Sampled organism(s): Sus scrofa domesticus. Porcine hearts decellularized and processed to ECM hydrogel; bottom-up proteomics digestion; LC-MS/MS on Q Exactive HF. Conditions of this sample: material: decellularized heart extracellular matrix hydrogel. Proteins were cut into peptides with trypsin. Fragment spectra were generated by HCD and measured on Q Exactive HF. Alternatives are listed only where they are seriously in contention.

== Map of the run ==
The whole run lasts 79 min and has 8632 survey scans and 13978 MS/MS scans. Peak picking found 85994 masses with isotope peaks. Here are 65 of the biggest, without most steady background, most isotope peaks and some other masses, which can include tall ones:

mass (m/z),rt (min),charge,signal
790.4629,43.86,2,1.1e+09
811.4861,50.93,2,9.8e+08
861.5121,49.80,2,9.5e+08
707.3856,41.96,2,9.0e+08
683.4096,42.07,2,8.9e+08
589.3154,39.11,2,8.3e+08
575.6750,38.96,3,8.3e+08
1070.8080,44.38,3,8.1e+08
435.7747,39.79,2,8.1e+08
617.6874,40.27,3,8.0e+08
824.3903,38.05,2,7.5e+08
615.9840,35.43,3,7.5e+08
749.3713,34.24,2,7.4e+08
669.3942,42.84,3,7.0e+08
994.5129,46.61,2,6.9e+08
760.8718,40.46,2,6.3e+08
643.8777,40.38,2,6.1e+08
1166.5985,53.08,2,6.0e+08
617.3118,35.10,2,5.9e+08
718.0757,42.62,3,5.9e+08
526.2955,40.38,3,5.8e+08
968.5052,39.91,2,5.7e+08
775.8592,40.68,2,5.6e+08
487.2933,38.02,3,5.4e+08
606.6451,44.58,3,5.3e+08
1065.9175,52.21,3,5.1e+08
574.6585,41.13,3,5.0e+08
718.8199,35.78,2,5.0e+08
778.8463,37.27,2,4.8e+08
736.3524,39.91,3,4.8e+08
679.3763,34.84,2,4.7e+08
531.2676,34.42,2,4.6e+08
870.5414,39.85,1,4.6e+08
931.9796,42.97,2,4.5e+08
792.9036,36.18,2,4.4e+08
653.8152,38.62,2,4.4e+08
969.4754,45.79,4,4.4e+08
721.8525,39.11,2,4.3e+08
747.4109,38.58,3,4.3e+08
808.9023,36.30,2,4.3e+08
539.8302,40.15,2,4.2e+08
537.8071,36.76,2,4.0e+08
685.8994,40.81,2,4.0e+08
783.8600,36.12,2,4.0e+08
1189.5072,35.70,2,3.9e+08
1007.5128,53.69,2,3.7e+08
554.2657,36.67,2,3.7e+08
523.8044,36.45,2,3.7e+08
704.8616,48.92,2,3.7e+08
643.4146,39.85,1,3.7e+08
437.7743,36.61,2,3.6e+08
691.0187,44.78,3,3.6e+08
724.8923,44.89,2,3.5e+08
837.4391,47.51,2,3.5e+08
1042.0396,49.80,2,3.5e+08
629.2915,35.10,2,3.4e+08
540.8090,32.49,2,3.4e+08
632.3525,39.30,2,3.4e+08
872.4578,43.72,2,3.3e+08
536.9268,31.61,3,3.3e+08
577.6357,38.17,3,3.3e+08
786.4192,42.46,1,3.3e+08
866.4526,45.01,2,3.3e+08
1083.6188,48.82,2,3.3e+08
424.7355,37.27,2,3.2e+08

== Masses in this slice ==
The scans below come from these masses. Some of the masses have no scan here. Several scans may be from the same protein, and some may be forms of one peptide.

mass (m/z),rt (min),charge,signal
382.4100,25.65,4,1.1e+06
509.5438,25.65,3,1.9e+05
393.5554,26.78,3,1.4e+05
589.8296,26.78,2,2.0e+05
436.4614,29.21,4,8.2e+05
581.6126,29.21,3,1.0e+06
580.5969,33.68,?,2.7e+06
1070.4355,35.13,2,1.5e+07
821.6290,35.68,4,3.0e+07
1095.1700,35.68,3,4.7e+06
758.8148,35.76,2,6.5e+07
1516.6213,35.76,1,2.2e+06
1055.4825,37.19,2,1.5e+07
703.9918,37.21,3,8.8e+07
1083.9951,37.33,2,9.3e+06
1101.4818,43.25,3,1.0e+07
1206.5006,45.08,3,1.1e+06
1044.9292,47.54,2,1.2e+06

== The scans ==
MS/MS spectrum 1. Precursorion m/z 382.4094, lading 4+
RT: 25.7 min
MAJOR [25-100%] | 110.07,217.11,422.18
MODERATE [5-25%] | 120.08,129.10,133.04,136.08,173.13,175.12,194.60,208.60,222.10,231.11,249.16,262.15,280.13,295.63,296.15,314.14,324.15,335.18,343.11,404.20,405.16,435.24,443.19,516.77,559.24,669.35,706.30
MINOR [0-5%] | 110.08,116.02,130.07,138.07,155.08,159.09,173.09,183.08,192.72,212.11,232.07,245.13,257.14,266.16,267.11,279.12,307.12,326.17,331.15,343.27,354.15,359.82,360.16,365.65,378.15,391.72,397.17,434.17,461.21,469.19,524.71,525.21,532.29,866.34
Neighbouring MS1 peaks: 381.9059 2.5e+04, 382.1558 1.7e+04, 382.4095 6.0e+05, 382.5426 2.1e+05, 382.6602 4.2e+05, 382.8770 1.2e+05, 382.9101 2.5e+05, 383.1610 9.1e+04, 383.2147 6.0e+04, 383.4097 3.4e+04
Putative peptide: HWHEAC[+57.0215]FHC[+57.0215]SR (high)
From: Four and a half LIM domains 2 (A0A8D0RCU1)
Peak annotations:
* 175.12 = y1
* 262.15 = y2
* 422.18 = y3
* 559.24 = y4
* 280.13 = y4^2+
* 706.30 = y5
* 866.34 = y6
* 469.19 = y7^2+
* 324.15 = b2
* 461.21 = b3
* 231.11 = b3^2+
* 295.63 = b4^2+
* 331.15 = b5^2+
* 245.13 = y2-17
* 405.16 = y3-17
* 524.71 = y8-18^2+
* 443.19 = b3-18
* 222.10 = b3-18^2+
* 296.15 = a2
* 378.15 = precursor-17^4+
* 232.07 = AC[+57.0215] internal
* 267.11 = HE internal
* 110.07 = imm H
* 120.08 = imm F
* 133.04 = imm C(cam)
* 159.09 = imm W
* 525.21 = y8-18^2+ isotope

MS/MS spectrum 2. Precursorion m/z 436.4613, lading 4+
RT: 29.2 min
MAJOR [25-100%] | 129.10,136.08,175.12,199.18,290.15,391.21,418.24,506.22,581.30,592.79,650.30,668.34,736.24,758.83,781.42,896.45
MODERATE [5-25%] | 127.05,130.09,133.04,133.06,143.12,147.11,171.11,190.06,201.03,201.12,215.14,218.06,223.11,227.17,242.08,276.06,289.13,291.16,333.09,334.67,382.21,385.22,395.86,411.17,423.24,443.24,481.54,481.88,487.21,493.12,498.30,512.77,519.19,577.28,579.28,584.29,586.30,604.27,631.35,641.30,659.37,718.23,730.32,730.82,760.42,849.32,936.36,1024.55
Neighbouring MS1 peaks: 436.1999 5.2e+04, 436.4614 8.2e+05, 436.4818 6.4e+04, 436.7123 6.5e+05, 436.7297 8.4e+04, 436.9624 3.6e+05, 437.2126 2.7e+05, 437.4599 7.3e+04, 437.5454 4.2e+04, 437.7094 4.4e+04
Putative peptide: LIGC[+57.0215]DC[+57.0215]KDLSYKDR (high)
From: Four and a half LIM domains 2 (A0A8D0RCU1)
Peak annotations:
* 175.12 = y1
* 290.15 = y2
* 418.24 = y3
* 581.30 = y4
* 291.16 = y4^2+
* 668.34 = y5
* 334.67 = y5^2+
* 781.42 = y6
* 391.21 = y6^2+
* 896.45 = y7
* 1024.55 = y8
* 512.77 = y8^2+
* 592.79 = y9^2+
* 650.30 = y10^2+
* 730.32 = y11^2+
* 487.21 = y11^3+
* 758.83 = y12^2+
* 506.22 = y12^3+
* 227.17 = b2
* 382.21 = y6-18^2+
* 641.30 = y10-18^2+
* 199.18 = a2
* 143.12 = IG-28 internal
* 171.11 = IG internal
* 190.06 = GC[+57.0215]-28 internal
* 201.12 = LS internal
* 218.06 = GC[+57.0215] internal
* 276.06 = C[+57.0215]D internal
* 289.13 = C[+57.0215]K internal
* 333.09 = GC[+57.0215]D internal
* 493.12 = GC[+57.0215]DC[+57.0215] internal
* 519.19 = DC[+57.0215]KD internal
* 133.04 = imm C(cam)
* 136.08 = imm Y
* 730.82 = y11^2+ isotope

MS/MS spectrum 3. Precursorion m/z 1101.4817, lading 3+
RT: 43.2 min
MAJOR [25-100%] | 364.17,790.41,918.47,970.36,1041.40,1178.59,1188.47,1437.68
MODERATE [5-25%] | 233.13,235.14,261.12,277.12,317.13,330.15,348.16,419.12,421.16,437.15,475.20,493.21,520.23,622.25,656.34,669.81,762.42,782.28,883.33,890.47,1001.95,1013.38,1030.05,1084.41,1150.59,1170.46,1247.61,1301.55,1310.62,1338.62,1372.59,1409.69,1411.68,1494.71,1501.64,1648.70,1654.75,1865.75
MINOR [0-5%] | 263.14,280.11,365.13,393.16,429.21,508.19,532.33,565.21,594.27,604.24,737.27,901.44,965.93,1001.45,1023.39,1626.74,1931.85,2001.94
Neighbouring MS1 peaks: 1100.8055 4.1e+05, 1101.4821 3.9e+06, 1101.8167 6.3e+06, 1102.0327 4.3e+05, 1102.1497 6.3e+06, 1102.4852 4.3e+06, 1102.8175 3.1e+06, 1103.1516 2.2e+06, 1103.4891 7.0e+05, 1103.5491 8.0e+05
Putative peptide: YVLREEQPYC[+57.0215]VGC[+57.0215]FEALFASTC[+57.0215]EEC[+57.0215]GK (high)
From: Four and a half LIM domains 2 (A0A8D0RCU1)
Peak annotations:
* 364.17 = y3
* 493.21 = y4
* 622.25 = y5
* 782.28 = y6
* 883.33 = y7
* 970.36 = y8
* 1041.40 = y9
* 1188.47 = y10
* 1301.55 = y11
* 1372.59 = y12
* 1501.64 = y13
* 1648.70 = y14
* 1865.75 = y16
* 263.14 = b2
* 532.33 = b4
* 790.41 = b6
* 918.47 = b7
* 1178.59 = b9
* 1338.62 = b10
* 669.81 = b10^2+
* 1437.68 = b11
* 1494.71 = b12
* 965.93 = b15^2+
* 1001.45 = b16^2+
* 475.20 = y4-18
* 604.24 = y5-18
* 1023.39 = y9-18
* 1170.46 = y10-18
* 901.44 = b7-17
* 235.14 = a2
* 762.42 = a6
* 890.47 = a7
* 1150.59 = a9
* 1310.62 = a10
* 1409.69 = a11
* 233.13 = PY-28 internal
* 261.12 = PY internal
* 277.12 = FE internal
* 317.13 = C[+57.0215]VG internal
* 330.15 = FEA-18 internal
* 348.16 = FEA internal
* 419.12 = C[+57.0215]EE internal
* 421.16 = PYC[+57.0215] internal
* 437.15 = C[+57.0215]FE internal
* 508.19 = C[+57.0215]FEA internal
* 737.27 = PYC[+57.0215]VGC[+57.0215] internal
* 1001.95 = b16^2+ isotope

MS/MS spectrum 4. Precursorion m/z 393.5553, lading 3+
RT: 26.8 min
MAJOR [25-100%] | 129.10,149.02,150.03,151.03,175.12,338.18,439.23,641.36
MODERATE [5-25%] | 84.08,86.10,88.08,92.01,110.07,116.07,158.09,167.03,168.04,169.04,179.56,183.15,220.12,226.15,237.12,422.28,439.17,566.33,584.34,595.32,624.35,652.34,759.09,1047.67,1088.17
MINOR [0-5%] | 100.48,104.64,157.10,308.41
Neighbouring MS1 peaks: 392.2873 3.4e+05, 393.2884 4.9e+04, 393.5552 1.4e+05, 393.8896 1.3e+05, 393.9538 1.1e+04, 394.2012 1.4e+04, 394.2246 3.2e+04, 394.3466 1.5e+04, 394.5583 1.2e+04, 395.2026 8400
Putative peptide: KPITSGGVTYR (high)
From: Four and a half LIM domains 2 (A0A8D0RCU1)
Peak annotations:
* 175.12 = y1
* 338.18 = y2
* 439.23 = y3
* 220.12 = y3^2+
* 595.32 = y5
* 652.34 = y6
* 226.15 = b2
* 584.34 = b6
* 641.36 = b7
* 158.09 = y1-17
* 422.28 = b4-18
* 566.33 = b6-18
* 129.10 = GV-28 internal
* 157.10 = GV internal
* 84.08 = imm K-17
* 86.10 = imm L/I

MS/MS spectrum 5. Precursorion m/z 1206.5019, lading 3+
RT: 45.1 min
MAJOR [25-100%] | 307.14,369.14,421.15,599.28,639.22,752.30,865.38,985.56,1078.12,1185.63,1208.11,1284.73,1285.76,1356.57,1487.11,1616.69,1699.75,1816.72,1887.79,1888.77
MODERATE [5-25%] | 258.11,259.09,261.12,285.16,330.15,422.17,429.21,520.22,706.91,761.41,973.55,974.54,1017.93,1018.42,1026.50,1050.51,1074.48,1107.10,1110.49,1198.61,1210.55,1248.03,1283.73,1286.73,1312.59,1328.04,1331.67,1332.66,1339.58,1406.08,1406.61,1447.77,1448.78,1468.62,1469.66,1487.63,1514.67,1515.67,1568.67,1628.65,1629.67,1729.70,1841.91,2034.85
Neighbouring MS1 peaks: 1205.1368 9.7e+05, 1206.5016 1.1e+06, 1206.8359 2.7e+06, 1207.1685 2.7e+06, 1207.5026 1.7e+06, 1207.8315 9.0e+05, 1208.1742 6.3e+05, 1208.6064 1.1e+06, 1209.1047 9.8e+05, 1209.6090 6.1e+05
Putative peptide: EEQPYC[+57.0215]VGC[+57.0215]FEALFASTC[+57.0215]EEC[+57.0215]GKLIGC[+57.0215]DC[+57.0215]K (high)
From: Four and a half LIM domains 2 (A0A8D0RCU1)
Peak annotations:
* 307.14 = y2
* 422.17 = y3
* 639.22 = y5
* 752.30 = y6
* 865.38 = y7
* 1050.51 = y9
* 1210.55 = y10
* 1339.58 = y11
* 1468.62 = y12
* 1628.65 = y13
* 1729.70 = y14
* 1816.72 = y15
* 1887.79 = y16
* 2034.85 = y17
* 1017.93 = y17^2+
* 1074.48 = y18^2+
* 1248.03 = y21^2+
* 1328.04 = y22^2+
* 1356.57 = y23^2+
* 1406.08 = y24^2+
* 259.09 = b2
* 1888.77 = b16
* 369.14 = b3-18
* 421.15 = PYC[+57.0215] internal
* 520.22 = PYC[+57.0215]V internal
* 1629.67 = y13 isotope

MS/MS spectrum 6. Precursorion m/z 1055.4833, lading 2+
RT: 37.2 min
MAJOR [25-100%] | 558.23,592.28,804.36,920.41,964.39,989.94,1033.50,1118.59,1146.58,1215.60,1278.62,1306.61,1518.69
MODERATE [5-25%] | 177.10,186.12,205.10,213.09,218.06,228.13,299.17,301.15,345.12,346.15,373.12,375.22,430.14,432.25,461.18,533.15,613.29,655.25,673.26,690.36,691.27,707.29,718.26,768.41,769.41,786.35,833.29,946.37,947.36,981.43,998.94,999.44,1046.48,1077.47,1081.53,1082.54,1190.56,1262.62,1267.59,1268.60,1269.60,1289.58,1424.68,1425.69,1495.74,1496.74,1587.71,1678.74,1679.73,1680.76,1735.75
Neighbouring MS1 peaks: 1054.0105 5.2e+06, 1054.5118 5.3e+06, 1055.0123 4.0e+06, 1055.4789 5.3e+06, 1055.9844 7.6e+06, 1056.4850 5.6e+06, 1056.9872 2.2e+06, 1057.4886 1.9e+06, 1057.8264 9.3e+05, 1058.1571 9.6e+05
Putative peptide: GFVTERDDILC[+57.0215]PDC[+57.0215]GKDI (high)
From: Four and a half LIM domains 2 (A0A8D0RCU1)
Peak annotations:
* 375.22 = y3
* 432.25 = y4
* 592.28 = y5
* 804.36 = y7
* 964.39 = y8
* 1077.47 = y9
* 1190.56 = y10
* 205.10 = b2
* 920.41 = b8
* 1033.50 = b9
* 1146.58 = b10
* 1306.61 = b11
* 1518.69 = b13
* 1678.74 = b14
* 1735.75 = b15
* 989.94 = b17^2+
* 786.35 = y7-18
* 946.37 = y8-18
* 947.36 = y8-17
* 1289.58 = b11-17
* 981.43 = b17-17^2+
* 177.10 = a2
* 1118.59 = a10
* 1278.62 = a11
* 1046.48 = precursor-18^2+
* 186.12 = GK internal
* 213.09 = PD internal
* 218.06 = C[+57.0215]G internal
* 301.15 = GKD internal
* 346.15 = C[+57.0215]GK internal
* 373.12 = C[+57.0215]PD internal
* 430.14 = PDC[+57.0215]G internal
* 461.18 = DC[+57.0215]GK internal
* 533.15 = C[+57.0215]PDC[+57.0215] internal
* 558.23 = PDC[+57.0215]GK internal
* 673.26 = PDC[+57.0215]GKD internal
* 1679.73 = b14 isotope

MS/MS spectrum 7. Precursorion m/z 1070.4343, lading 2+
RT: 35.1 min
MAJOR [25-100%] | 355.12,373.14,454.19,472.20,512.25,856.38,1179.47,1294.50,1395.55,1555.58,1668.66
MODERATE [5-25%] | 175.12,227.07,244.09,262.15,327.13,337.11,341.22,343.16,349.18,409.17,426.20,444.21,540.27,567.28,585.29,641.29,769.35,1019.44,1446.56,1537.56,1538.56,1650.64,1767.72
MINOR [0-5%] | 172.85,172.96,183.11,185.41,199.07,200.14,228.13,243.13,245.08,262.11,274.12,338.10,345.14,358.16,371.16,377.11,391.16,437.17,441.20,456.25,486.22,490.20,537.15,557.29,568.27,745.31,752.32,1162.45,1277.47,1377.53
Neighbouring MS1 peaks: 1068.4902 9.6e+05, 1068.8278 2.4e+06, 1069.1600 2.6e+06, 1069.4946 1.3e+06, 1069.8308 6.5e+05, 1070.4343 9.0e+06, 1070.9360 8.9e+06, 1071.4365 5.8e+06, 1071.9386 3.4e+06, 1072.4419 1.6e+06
Putative peptide: EDQVLC[+57.0215]TDC[+57.0215]YSQEYSSR (high)
From: Four and a half LIM domains 2 (A0A8D0RCU1)
Peak annotations:
* 175.12 = y1
* 262.15 = y2
* 349.18 = y3
* 512.25 = y4
* 641.29 = y5
* 769.35 = y6
* 856.38 = y7
* 1019.44 = y8
* 1179.47 = y9
* 1294.50 = y10
* 1395.55 = y11
* 1555.58 = y12
* 1668.66 = y13
* 1767.72 = y14
* 245.08 = b2
* 373.14 = b3
* 472.20 = b4
* 585.29 = b5
* 745.31 = b6
* 752.32 = y6-17
* 1162.45 = y9-17
* 1277.47 = y10-17
* 1537.56 = y12-18
* 1538.56 = y12-17
* 1650.64 = y13-18
* 227.07 = b2-18
* 355.12 = b3-18
* 454.19 = b4-18
* 567.28 = b5-18
* 345.14 = a3
* 444.21 = a4
* 557.29 = a5
* 200.14 = QV-28 internal
* 228.13 = QV internal
* 244.09 = DQ internal
* 274.12 = LC[+57.0215] internal
* 341.22 = QVL internal
* 343.16 = DQV internal
* 377.11 = C[+57.0215]TD internal
* 456.25 = DQVL internal
* 490.20 = LC[+57.0215]TD internal
* 537.15 = C[+57.0215]TDC[+57.0215] internal

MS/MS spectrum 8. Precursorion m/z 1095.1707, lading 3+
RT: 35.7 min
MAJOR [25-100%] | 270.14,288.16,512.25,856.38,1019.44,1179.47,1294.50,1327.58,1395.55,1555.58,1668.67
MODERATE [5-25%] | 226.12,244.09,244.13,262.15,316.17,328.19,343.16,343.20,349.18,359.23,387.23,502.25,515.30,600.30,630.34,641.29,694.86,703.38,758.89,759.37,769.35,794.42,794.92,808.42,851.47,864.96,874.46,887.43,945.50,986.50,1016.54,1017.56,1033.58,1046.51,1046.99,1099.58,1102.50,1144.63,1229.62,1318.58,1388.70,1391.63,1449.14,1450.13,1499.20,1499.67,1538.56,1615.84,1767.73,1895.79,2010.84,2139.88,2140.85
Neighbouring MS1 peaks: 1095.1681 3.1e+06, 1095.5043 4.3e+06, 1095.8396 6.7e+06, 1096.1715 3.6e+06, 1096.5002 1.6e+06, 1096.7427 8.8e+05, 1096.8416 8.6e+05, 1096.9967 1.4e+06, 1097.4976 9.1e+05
Against scan 7, this peptide measures about 1143.64 Da heavier. The peaks in common include scan 7's y7, y8, y9, y10, y11, y12, y13 and y14. Shifted by that mass: that scan's b2 to 1388.70 (b13 here), b4 to 1615.84 (b15 here).
Putative peptide: SSLVDKPFAAKEDQVLC[+57.0215]TDC[+57.0215]YSQEYSSR (high)
From: Four and a half LIM domains 2 (A0A8D0RCU1)
Peak annotations:
* 262.15 = y2
* 349.18 = y3
* 512.25 = y4
* 641.29 = y5
* 769.35 = y6
* 856.38 = y7
* 1019.44 = y8
* 1179.47 = y9
* 1294.50 = y10
* 1395.55 = y11
* 1555.58 = y12
* 1668.67 = y13
* 1767.73 = y14
* 1895.79 = y15
* 2010.84 = y16
* 2139.88 = y17
* 1327.58 = y22^2+
* 1391.63 = y23^2+
* 1449.14 = y24^2+
* 288.16 = b3
* 387.23 = b4
* 502.25 = b5
* 630.34 = b6
* 874.46 = b8
* 945.50 = b9
* 1016.54 = b10
* 1144.63 = b11
* 1388.70 = b13
* 694.86 = b13^2+
* 758.89 = b14^2+
* 1615.84 = b15
* 808.42 = b15^2+
* 864.96 = b16^2+
* 1538.56 = y12-17
* 1318.58 = y22-18^2+
* 270.14 = b3-18
* 986.50 = b18-18^2+
* 244.09 = DQ internal
* 244.13 = DK internal
* 316.17 = PFA internal
* 328.19 = LVD internal
* 343.16 = DQV internal
* 343.20 = VDK internal

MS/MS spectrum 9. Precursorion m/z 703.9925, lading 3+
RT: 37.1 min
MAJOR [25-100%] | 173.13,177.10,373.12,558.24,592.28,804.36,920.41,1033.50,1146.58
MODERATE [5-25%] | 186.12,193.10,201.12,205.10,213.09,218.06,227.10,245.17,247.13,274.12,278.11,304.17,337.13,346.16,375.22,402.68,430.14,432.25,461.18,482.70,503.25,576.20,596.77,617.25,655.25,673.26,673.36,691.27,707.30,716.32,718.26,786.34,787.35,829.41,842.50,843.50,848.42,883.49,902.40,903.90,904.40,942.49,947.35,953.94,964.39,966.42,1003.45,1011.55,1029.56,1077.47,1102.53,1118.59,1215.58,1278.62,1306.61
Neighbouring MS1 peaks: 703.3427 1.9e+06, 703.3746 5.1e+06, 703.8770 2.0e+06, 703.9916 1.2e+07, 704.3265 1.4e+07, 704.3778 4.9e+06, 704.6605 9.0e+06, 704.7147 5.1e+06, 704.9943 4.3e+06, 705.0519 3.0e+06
The same neutral mass as scan 6, in a different charge state and at about the same time. The peaks in common include that scan's b10, b11, y3, y4, y5, y7, y8 and y9.
Putative peptide: GFVTERDDILC[+57.0215]PDC[+57.0215]GKDI (high)
From: Four and a half LIM domains 2 (A0A8D0RCU1)
Peak annotations:
* 247.13 = y2
* 375.22 = y3
* 432.25 = y4
* 592.28 = y5
* 707.30 = y6
* 804.36 = y7
* 402.68 = y7^2+
* 964.39 = y8
* 482.70 = y8^2+
* 1077.47 = y9
* 903.90 = y15^2+
* 205.10 = b2
* 304.17 = b3
* 920.41 = b8
* 1033.50 = b9
* 1146.58 = b10
* 1306.61 = b11
* 902.40 = b8-18
* 177.10 = a2
* 1118.59 = a10
* 1278.62 = a11
* 173.13 = VT-28 internal
* 186.12 = GK internal
* 201.12 = VT internal
* 213.09 = PD internal
* 218.06 = C[+57.0215]G internal
* 274.12 = LC[+57.0215] internal
* 346.16 = C[+57.0215]GK internal
* 373.12 = C[+57.0215]PD internal
* 430.14 = PDC[+57.0215]G internal
* 461.18 = DC[+57.0215]GK internal
* 558.24 = PDC[+57.0215]GK internal
* 673.26 = PDC[+57.0215]GKD internal
* 904.40 = y15^2+ isotope

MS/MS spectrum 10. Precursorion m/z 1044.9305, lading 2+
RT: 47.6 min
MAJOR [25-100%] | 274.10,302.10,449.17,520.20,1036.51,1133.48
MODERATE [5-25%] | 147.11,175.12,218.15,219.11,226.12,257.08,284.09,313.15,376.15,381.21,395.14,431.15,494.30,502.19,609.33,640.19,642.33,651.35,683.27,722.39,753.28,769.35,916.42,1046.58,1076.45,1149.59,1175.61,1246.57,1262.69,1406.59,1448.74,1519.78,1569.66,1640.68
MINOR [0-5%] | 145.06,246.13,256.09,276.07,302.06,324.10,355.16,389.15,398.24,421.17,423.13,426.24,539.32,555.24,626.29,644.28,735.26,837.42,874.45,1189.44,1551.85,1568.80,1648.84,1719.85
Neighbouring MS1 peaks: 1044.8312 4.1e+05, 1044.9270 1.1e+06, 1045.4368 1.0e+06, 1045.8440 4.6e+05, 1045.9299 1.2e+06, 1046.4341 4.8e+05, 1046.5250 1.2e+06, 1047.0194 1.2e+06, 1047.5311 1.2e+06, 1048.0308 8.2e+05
Putative peptide: [+57.0215]-DEFAYC[+57.0215]LGC[+57.0215]FC[+57.0215]DLYAK (medium) or DE[+57.0215]FAYC[+57.0215]LGC[+57.0215]FC[+57.0215]DLYAK (very low)
From: Four and a half LIM domains 2 (A0A8D0RCU1), if the peptide is right
Peak annotations for the first candidate:
* 147.11 = y1
* 218.15 = y2
* 381.21 = y3
* 494.30 = y4
* 609.33 = y5
* 769.35 = y6
* 916.42 = y7
* 1076.45 = y8
* 1133.48 = y9
* 1246.57 = y10
* 1406.59 = y11
* 1569.66 = y12
* 1640.68 = y13
* 302.10 = b2
* 449.17 = b3
* 520.20 = b4
* 683.27 = b5
* 284.09 = b2-18
* 431.15 = b3-18
* 502.19 = b4-18
* 145.06 = a1
* 274.10 = a2
* 421.17 = a3
* 219.11 = FA internal
* 276.07 = C[+57.0215]D internal
* 324.10 = YC[+57.0215] internal
* 389.15 = C[+57.0215]DL internal
* 395.14 = AYC[+57.0215] internal
* 423.13 = FC[+57.0215]D internal

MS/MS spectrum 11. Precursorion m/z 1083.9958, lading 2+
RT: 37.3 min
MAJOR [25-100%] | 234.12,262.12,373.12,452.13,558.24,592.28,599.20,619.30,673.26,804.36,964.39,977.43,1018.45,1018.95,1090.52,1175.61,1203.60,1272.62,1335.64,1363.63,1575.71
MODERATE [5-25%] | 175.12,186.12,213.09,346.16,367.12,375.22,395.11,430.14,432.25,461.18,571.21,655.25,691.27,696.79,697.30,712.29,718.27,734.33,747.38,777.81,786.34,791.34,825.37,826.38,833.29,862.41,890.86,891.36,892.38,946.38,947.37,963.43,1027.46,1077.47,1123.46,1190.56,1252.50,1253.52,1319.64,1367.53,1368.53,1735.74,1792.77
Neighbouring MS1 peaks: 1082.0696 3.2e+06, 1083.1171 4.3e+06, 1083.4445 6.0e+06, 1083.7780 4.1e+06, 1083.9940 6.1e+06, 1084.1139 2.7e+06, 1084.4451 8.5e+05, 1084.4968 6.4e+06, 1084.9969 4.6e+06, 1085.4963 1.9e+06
Against scan 9, this peptide measures about 57.02 Da heavier. Recurring here: that scan's y3, y4, y5, y7, y8 and y9. Shifted by that mass: that scan's b2 to 262.12, b8 to 977.43, b9 to 1090.52, b10 to 1203.60, b11 to 1363.63.
Putative peptide: [+57.0215]-GFVTERDDILC[+57.0215]PDC[+57.0215]GKDI (medium)
From: Four and a half LIM domains 2 (A0A8D0RCU1), if the peptide is right
Peak annotations:
* 375.22 = y3
* 432.25 = y4
* 592.28 = y5
* 804.36 = y7
* 964.39 = y8
* 1077.47 = y9
* 1190.56 = y10
* 262.12 = b2
* 747.38 = b6
* 862.41 = b7
* 977.43 = b8
* 1090.52 = b9
* 1203.60 = b10
* 1363.63 = b11
* 1575.71 = b13
* 1735.74 = b14
* 1792.77 = b15
* 1018.45 = b17^2+
* 786.34 = y7-18
* 946.38 = y8-18
* 947.37 = y8-17
* 234.12 = a2
* 1175.61 = a10
* 1335.64 = a11
* 186.12 = GK internal
* 213.09 = PD internal
* 346.16 = C[+57.0215]GK internal
* 373.12 = C[+57.0215]PD internal
* 430.14 = PDC[+57.0215]G internal
* 461.18 = DC[+57.0215]GK internal
* 558.24 = PDC[+57.0215]GK internal
* 673.26 = PDC[+57.0215]GKD internal
* 1018.95 = b17^2+ isotope

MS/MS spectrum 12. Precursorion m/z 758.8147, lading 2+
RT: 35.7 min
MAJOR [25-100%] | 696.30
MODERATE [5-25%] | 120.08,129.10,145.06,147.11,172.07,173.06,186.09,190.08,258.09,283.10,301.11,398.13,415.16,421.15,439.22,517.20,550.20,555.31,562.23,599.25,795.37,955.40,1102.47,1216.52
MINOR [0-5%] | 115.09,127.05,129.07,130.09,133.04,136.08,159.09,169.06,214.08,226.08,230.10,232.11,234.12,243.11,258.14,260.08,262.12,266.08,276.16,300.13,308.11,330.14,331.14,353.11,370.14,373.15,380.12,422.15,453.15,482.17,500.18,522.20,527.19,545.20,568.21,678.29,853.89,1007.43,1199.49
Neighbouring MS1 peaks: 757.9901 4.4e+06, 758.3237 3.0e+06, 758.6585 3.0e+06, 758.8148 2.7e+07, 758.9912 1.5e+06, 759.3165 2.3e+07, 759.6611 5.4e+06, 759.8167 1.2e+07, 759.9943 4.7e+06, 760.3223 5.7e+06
Putative peptide: DGQNFC[+57.0215]VPC[+57.0215]YEK (high)
From: Four and a half LIM domains 2 (A0A8D0RCU1)
Peak annotations:
* 147.11 = y1
* 276.16 = y2
* 439.22 = y3
* 599.25 = y4
* 696.30 = y5
* 795.37 = y6
* 955.40 = y7
* 1102.47 = y8
* 1216.52 = y9
* 173.06 = b2
* 301.11 = b3
* 415.16 = b4
* 562.23 = b5
* 129.10 = y1-18
* 130.09 = y1-17
* 258.14 = y2-18
* 678.29 = y5-18
* 1199.49 = y9-17
* 283.10 = b3-18
* 398.13 = b4-17
* 545.20 = b5-17
* 145.06 = a2
* 186.09 = GQ internal
* 230.10 = PC[+57.0215]-28 internal
* 234.12 = NF-28 internal
* 243.11 = QN internal
* 258.09 = PC[+57.0215] internal
* 262.12 = NF internal
* 300.13 = GQN internal
* 308.11 = FC[+57.0215] internal
* 421.15 = PC[+57.0215]Y internal
* 422.15 = NFC[+57.0215] internal
* 453.15 = C[+57.0215]YE internal
* 550.20 = PC[+57.0215]YE internal
* 120.08 = imm F
* 133.04 = imm C(cam)
* 136.08 = imm Y

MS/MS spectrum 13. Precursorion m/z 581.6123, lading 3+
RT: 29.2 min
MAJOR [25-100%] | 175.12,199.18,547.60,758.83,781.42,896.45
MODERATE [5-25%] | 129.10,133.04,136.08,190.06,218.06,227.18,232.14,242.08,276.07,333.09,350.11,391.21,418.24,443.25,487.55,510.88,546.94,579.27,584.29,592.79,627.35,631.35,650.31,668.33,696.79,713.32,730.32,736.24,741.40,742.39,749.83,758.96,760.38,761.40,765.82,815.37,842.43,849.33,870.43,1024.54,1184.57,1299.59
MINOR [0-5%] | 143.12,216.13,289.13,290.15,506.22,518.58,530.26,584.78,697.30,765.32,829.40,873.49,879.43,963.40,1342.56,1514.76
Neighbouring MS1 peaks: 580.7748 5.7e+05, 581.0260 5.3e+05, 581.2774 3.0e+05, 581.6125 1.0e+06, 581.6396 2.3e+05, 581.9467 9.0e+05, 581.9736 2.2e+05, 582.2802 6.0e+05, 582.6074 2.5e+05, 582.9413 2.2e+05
The same neutral mass as scan 2, in a different charge state and at about the same time. Shared peaks include scan 2's y6^2+, y7, y8, y9^2+, y10^2+, y11^2+, y12^2+ and y12^3+.
Putative peptide: LIGC[+57.0215]DC[+57.0215]KDLSYKDR (high)
From: Four and a half LIM domains 2 (A0A8D0RCU1)
Peak annotations:
* 175.12 = y1
* 290.15 = y2
* 418.24 = y3
* 668.33 = y5
* 781.42 = y6
* 391.21 = y6^2+
* 896.45 = y7
* 1024.54 = y8
* 1184.57 = y9
* 592.79 = y9^2+
* 1299.59 = y10
* 650.31 = y10^2+
* 730.32 = y11^2+
* 758.83 = y12^2+
* 506.22 = y12^3+
* 815.37 = y13^2+
* 227.18 = b2
* 879.43 = y7-17
* 749.83 = y12-18^2+
* 199.18 = a2
* 190.06 = GC[+57.0215]-28 internal
* 218.06 = GC[+57.0215] internal
* 276.07 = C[+57.0215]D internal
* 289.13 = C[+57.0215]K internal
* 333.09 = GC[+57.0215]D internal
* 133.04 = imm C(cam)
* 136.08 = imm Y

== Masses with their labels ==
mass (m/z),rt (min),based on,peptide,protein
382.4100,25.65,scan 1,HWHEAC[+57.0215]FHC[+57.0215]SR,Four and a half LIM domains 2 (A0A8D0RCU1)
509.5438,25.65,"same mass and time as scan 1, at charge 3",HWHEAC[+57.0215]FHC[+57.0215]SR,Four and a half LIM domains 2 (A0A8D0RCU1)
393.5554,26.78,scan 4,KPITSGGVTYR,Four and a half LIM domains 2 (A0A8D0RCU1)
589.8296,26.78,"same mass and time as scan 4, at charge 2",KPITSGGVTYR,Four and a half LIM domains 2 (A0A8D0RCU1)
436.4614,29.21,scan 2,LIGC[+57.0215]DC[+57.0215]KDLSYKDR,Four and a half LIM domains 2 (A0A8D0RCU1)
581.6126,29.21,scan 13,LIGC[+57.0215]DC[+57.0215]KDLSYKDR,Four and a half LIM domains 2 (A0A8D0RCU1)
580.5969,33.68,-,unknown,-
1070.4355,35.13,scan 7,EDQVLC[+57.0215]TDC[+57.0215]YSQEYSSR,Four and a half LIM domains 2 (A0A8D0RCU1)
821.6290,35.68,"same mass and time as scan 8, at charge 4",SSLVDKPFAAKEDQVLC[+57.0215]TDC[+57.0215]YSQEYSSR,Four and a half LIM domains 2 (A0A8D0RCU1)
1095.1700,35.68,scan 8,SSLVDKPFAAKEDQVLC[+57.0215]TDC[+57.0215]YSQEYSSR,Four and a half LIM domains 2 (A0A8D0RCU1)
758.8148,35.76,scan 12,DGQNFC[+57.0215]VPC[+57.0215]YEK,Four and a half LIM domains 2 (A0A8D0RCU1)
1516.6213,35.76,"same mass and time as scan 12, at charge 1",DGQNFC[+57.0215]VPC[+57.0215]YEK,Four and a half LIM domains 2 (A0A8D0RCU1)
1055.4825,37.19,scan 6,GFVTERDDILC[+57.0215]PDC[+57.0215]GKDI,Four and a half LIM domains 2 (A0A8D0RCU1)
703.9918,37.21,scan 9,GFVTERDDILC[+57.0215]PDC[+57.0215]GKDI,Four and a half LIM domains 2 (A0A8D0RCU1)
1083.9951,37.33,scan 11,[+57.0215]-GFVTERDDILC[+57.0215]PDC[+57.0215]GKDI (uncertain),"Four and a half LIM domains 2 (A0A8D0RCU1), if the peptide is right"
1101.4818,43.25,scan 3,YVLREEQPYC[+57.0215]VGC[+57.0215]FEALFASTC[+57.0215]EEC[+57.0215]GK,Four and a half LIM domains 2 (A0A8D0RCU1)
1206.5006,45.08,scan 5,EEQPYC[+57.0215]VGC[+57.0215]FEALFASTC[+57.0215]EEC[+57.0215]GKLIGC[+57.0215]DC[+57.0215]K,Four and a half LIM domains 2 (A0A8D0RCU1)
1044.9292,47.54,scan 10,[+57.0215]-DEFAYC[+57.0215]LGC[+57.0215]FC[+57.0215]DLYAK (uncertain),"Four and a half LIM domains 2 (A0A8D0RCU1), if the peptide is right"

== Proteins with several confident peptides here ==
- Scans 1, 2, 3, 4, 5, 6, 7, 8, 9, 12 and 13: 9 peptides of Four and a half LIM domains 2 (A0A8D0RCU1). These scans cover residues 73-124, 127-154, 199-210, 221-231 and 316-333 of its 333 residues. Scans 10 and 11 may belong here too.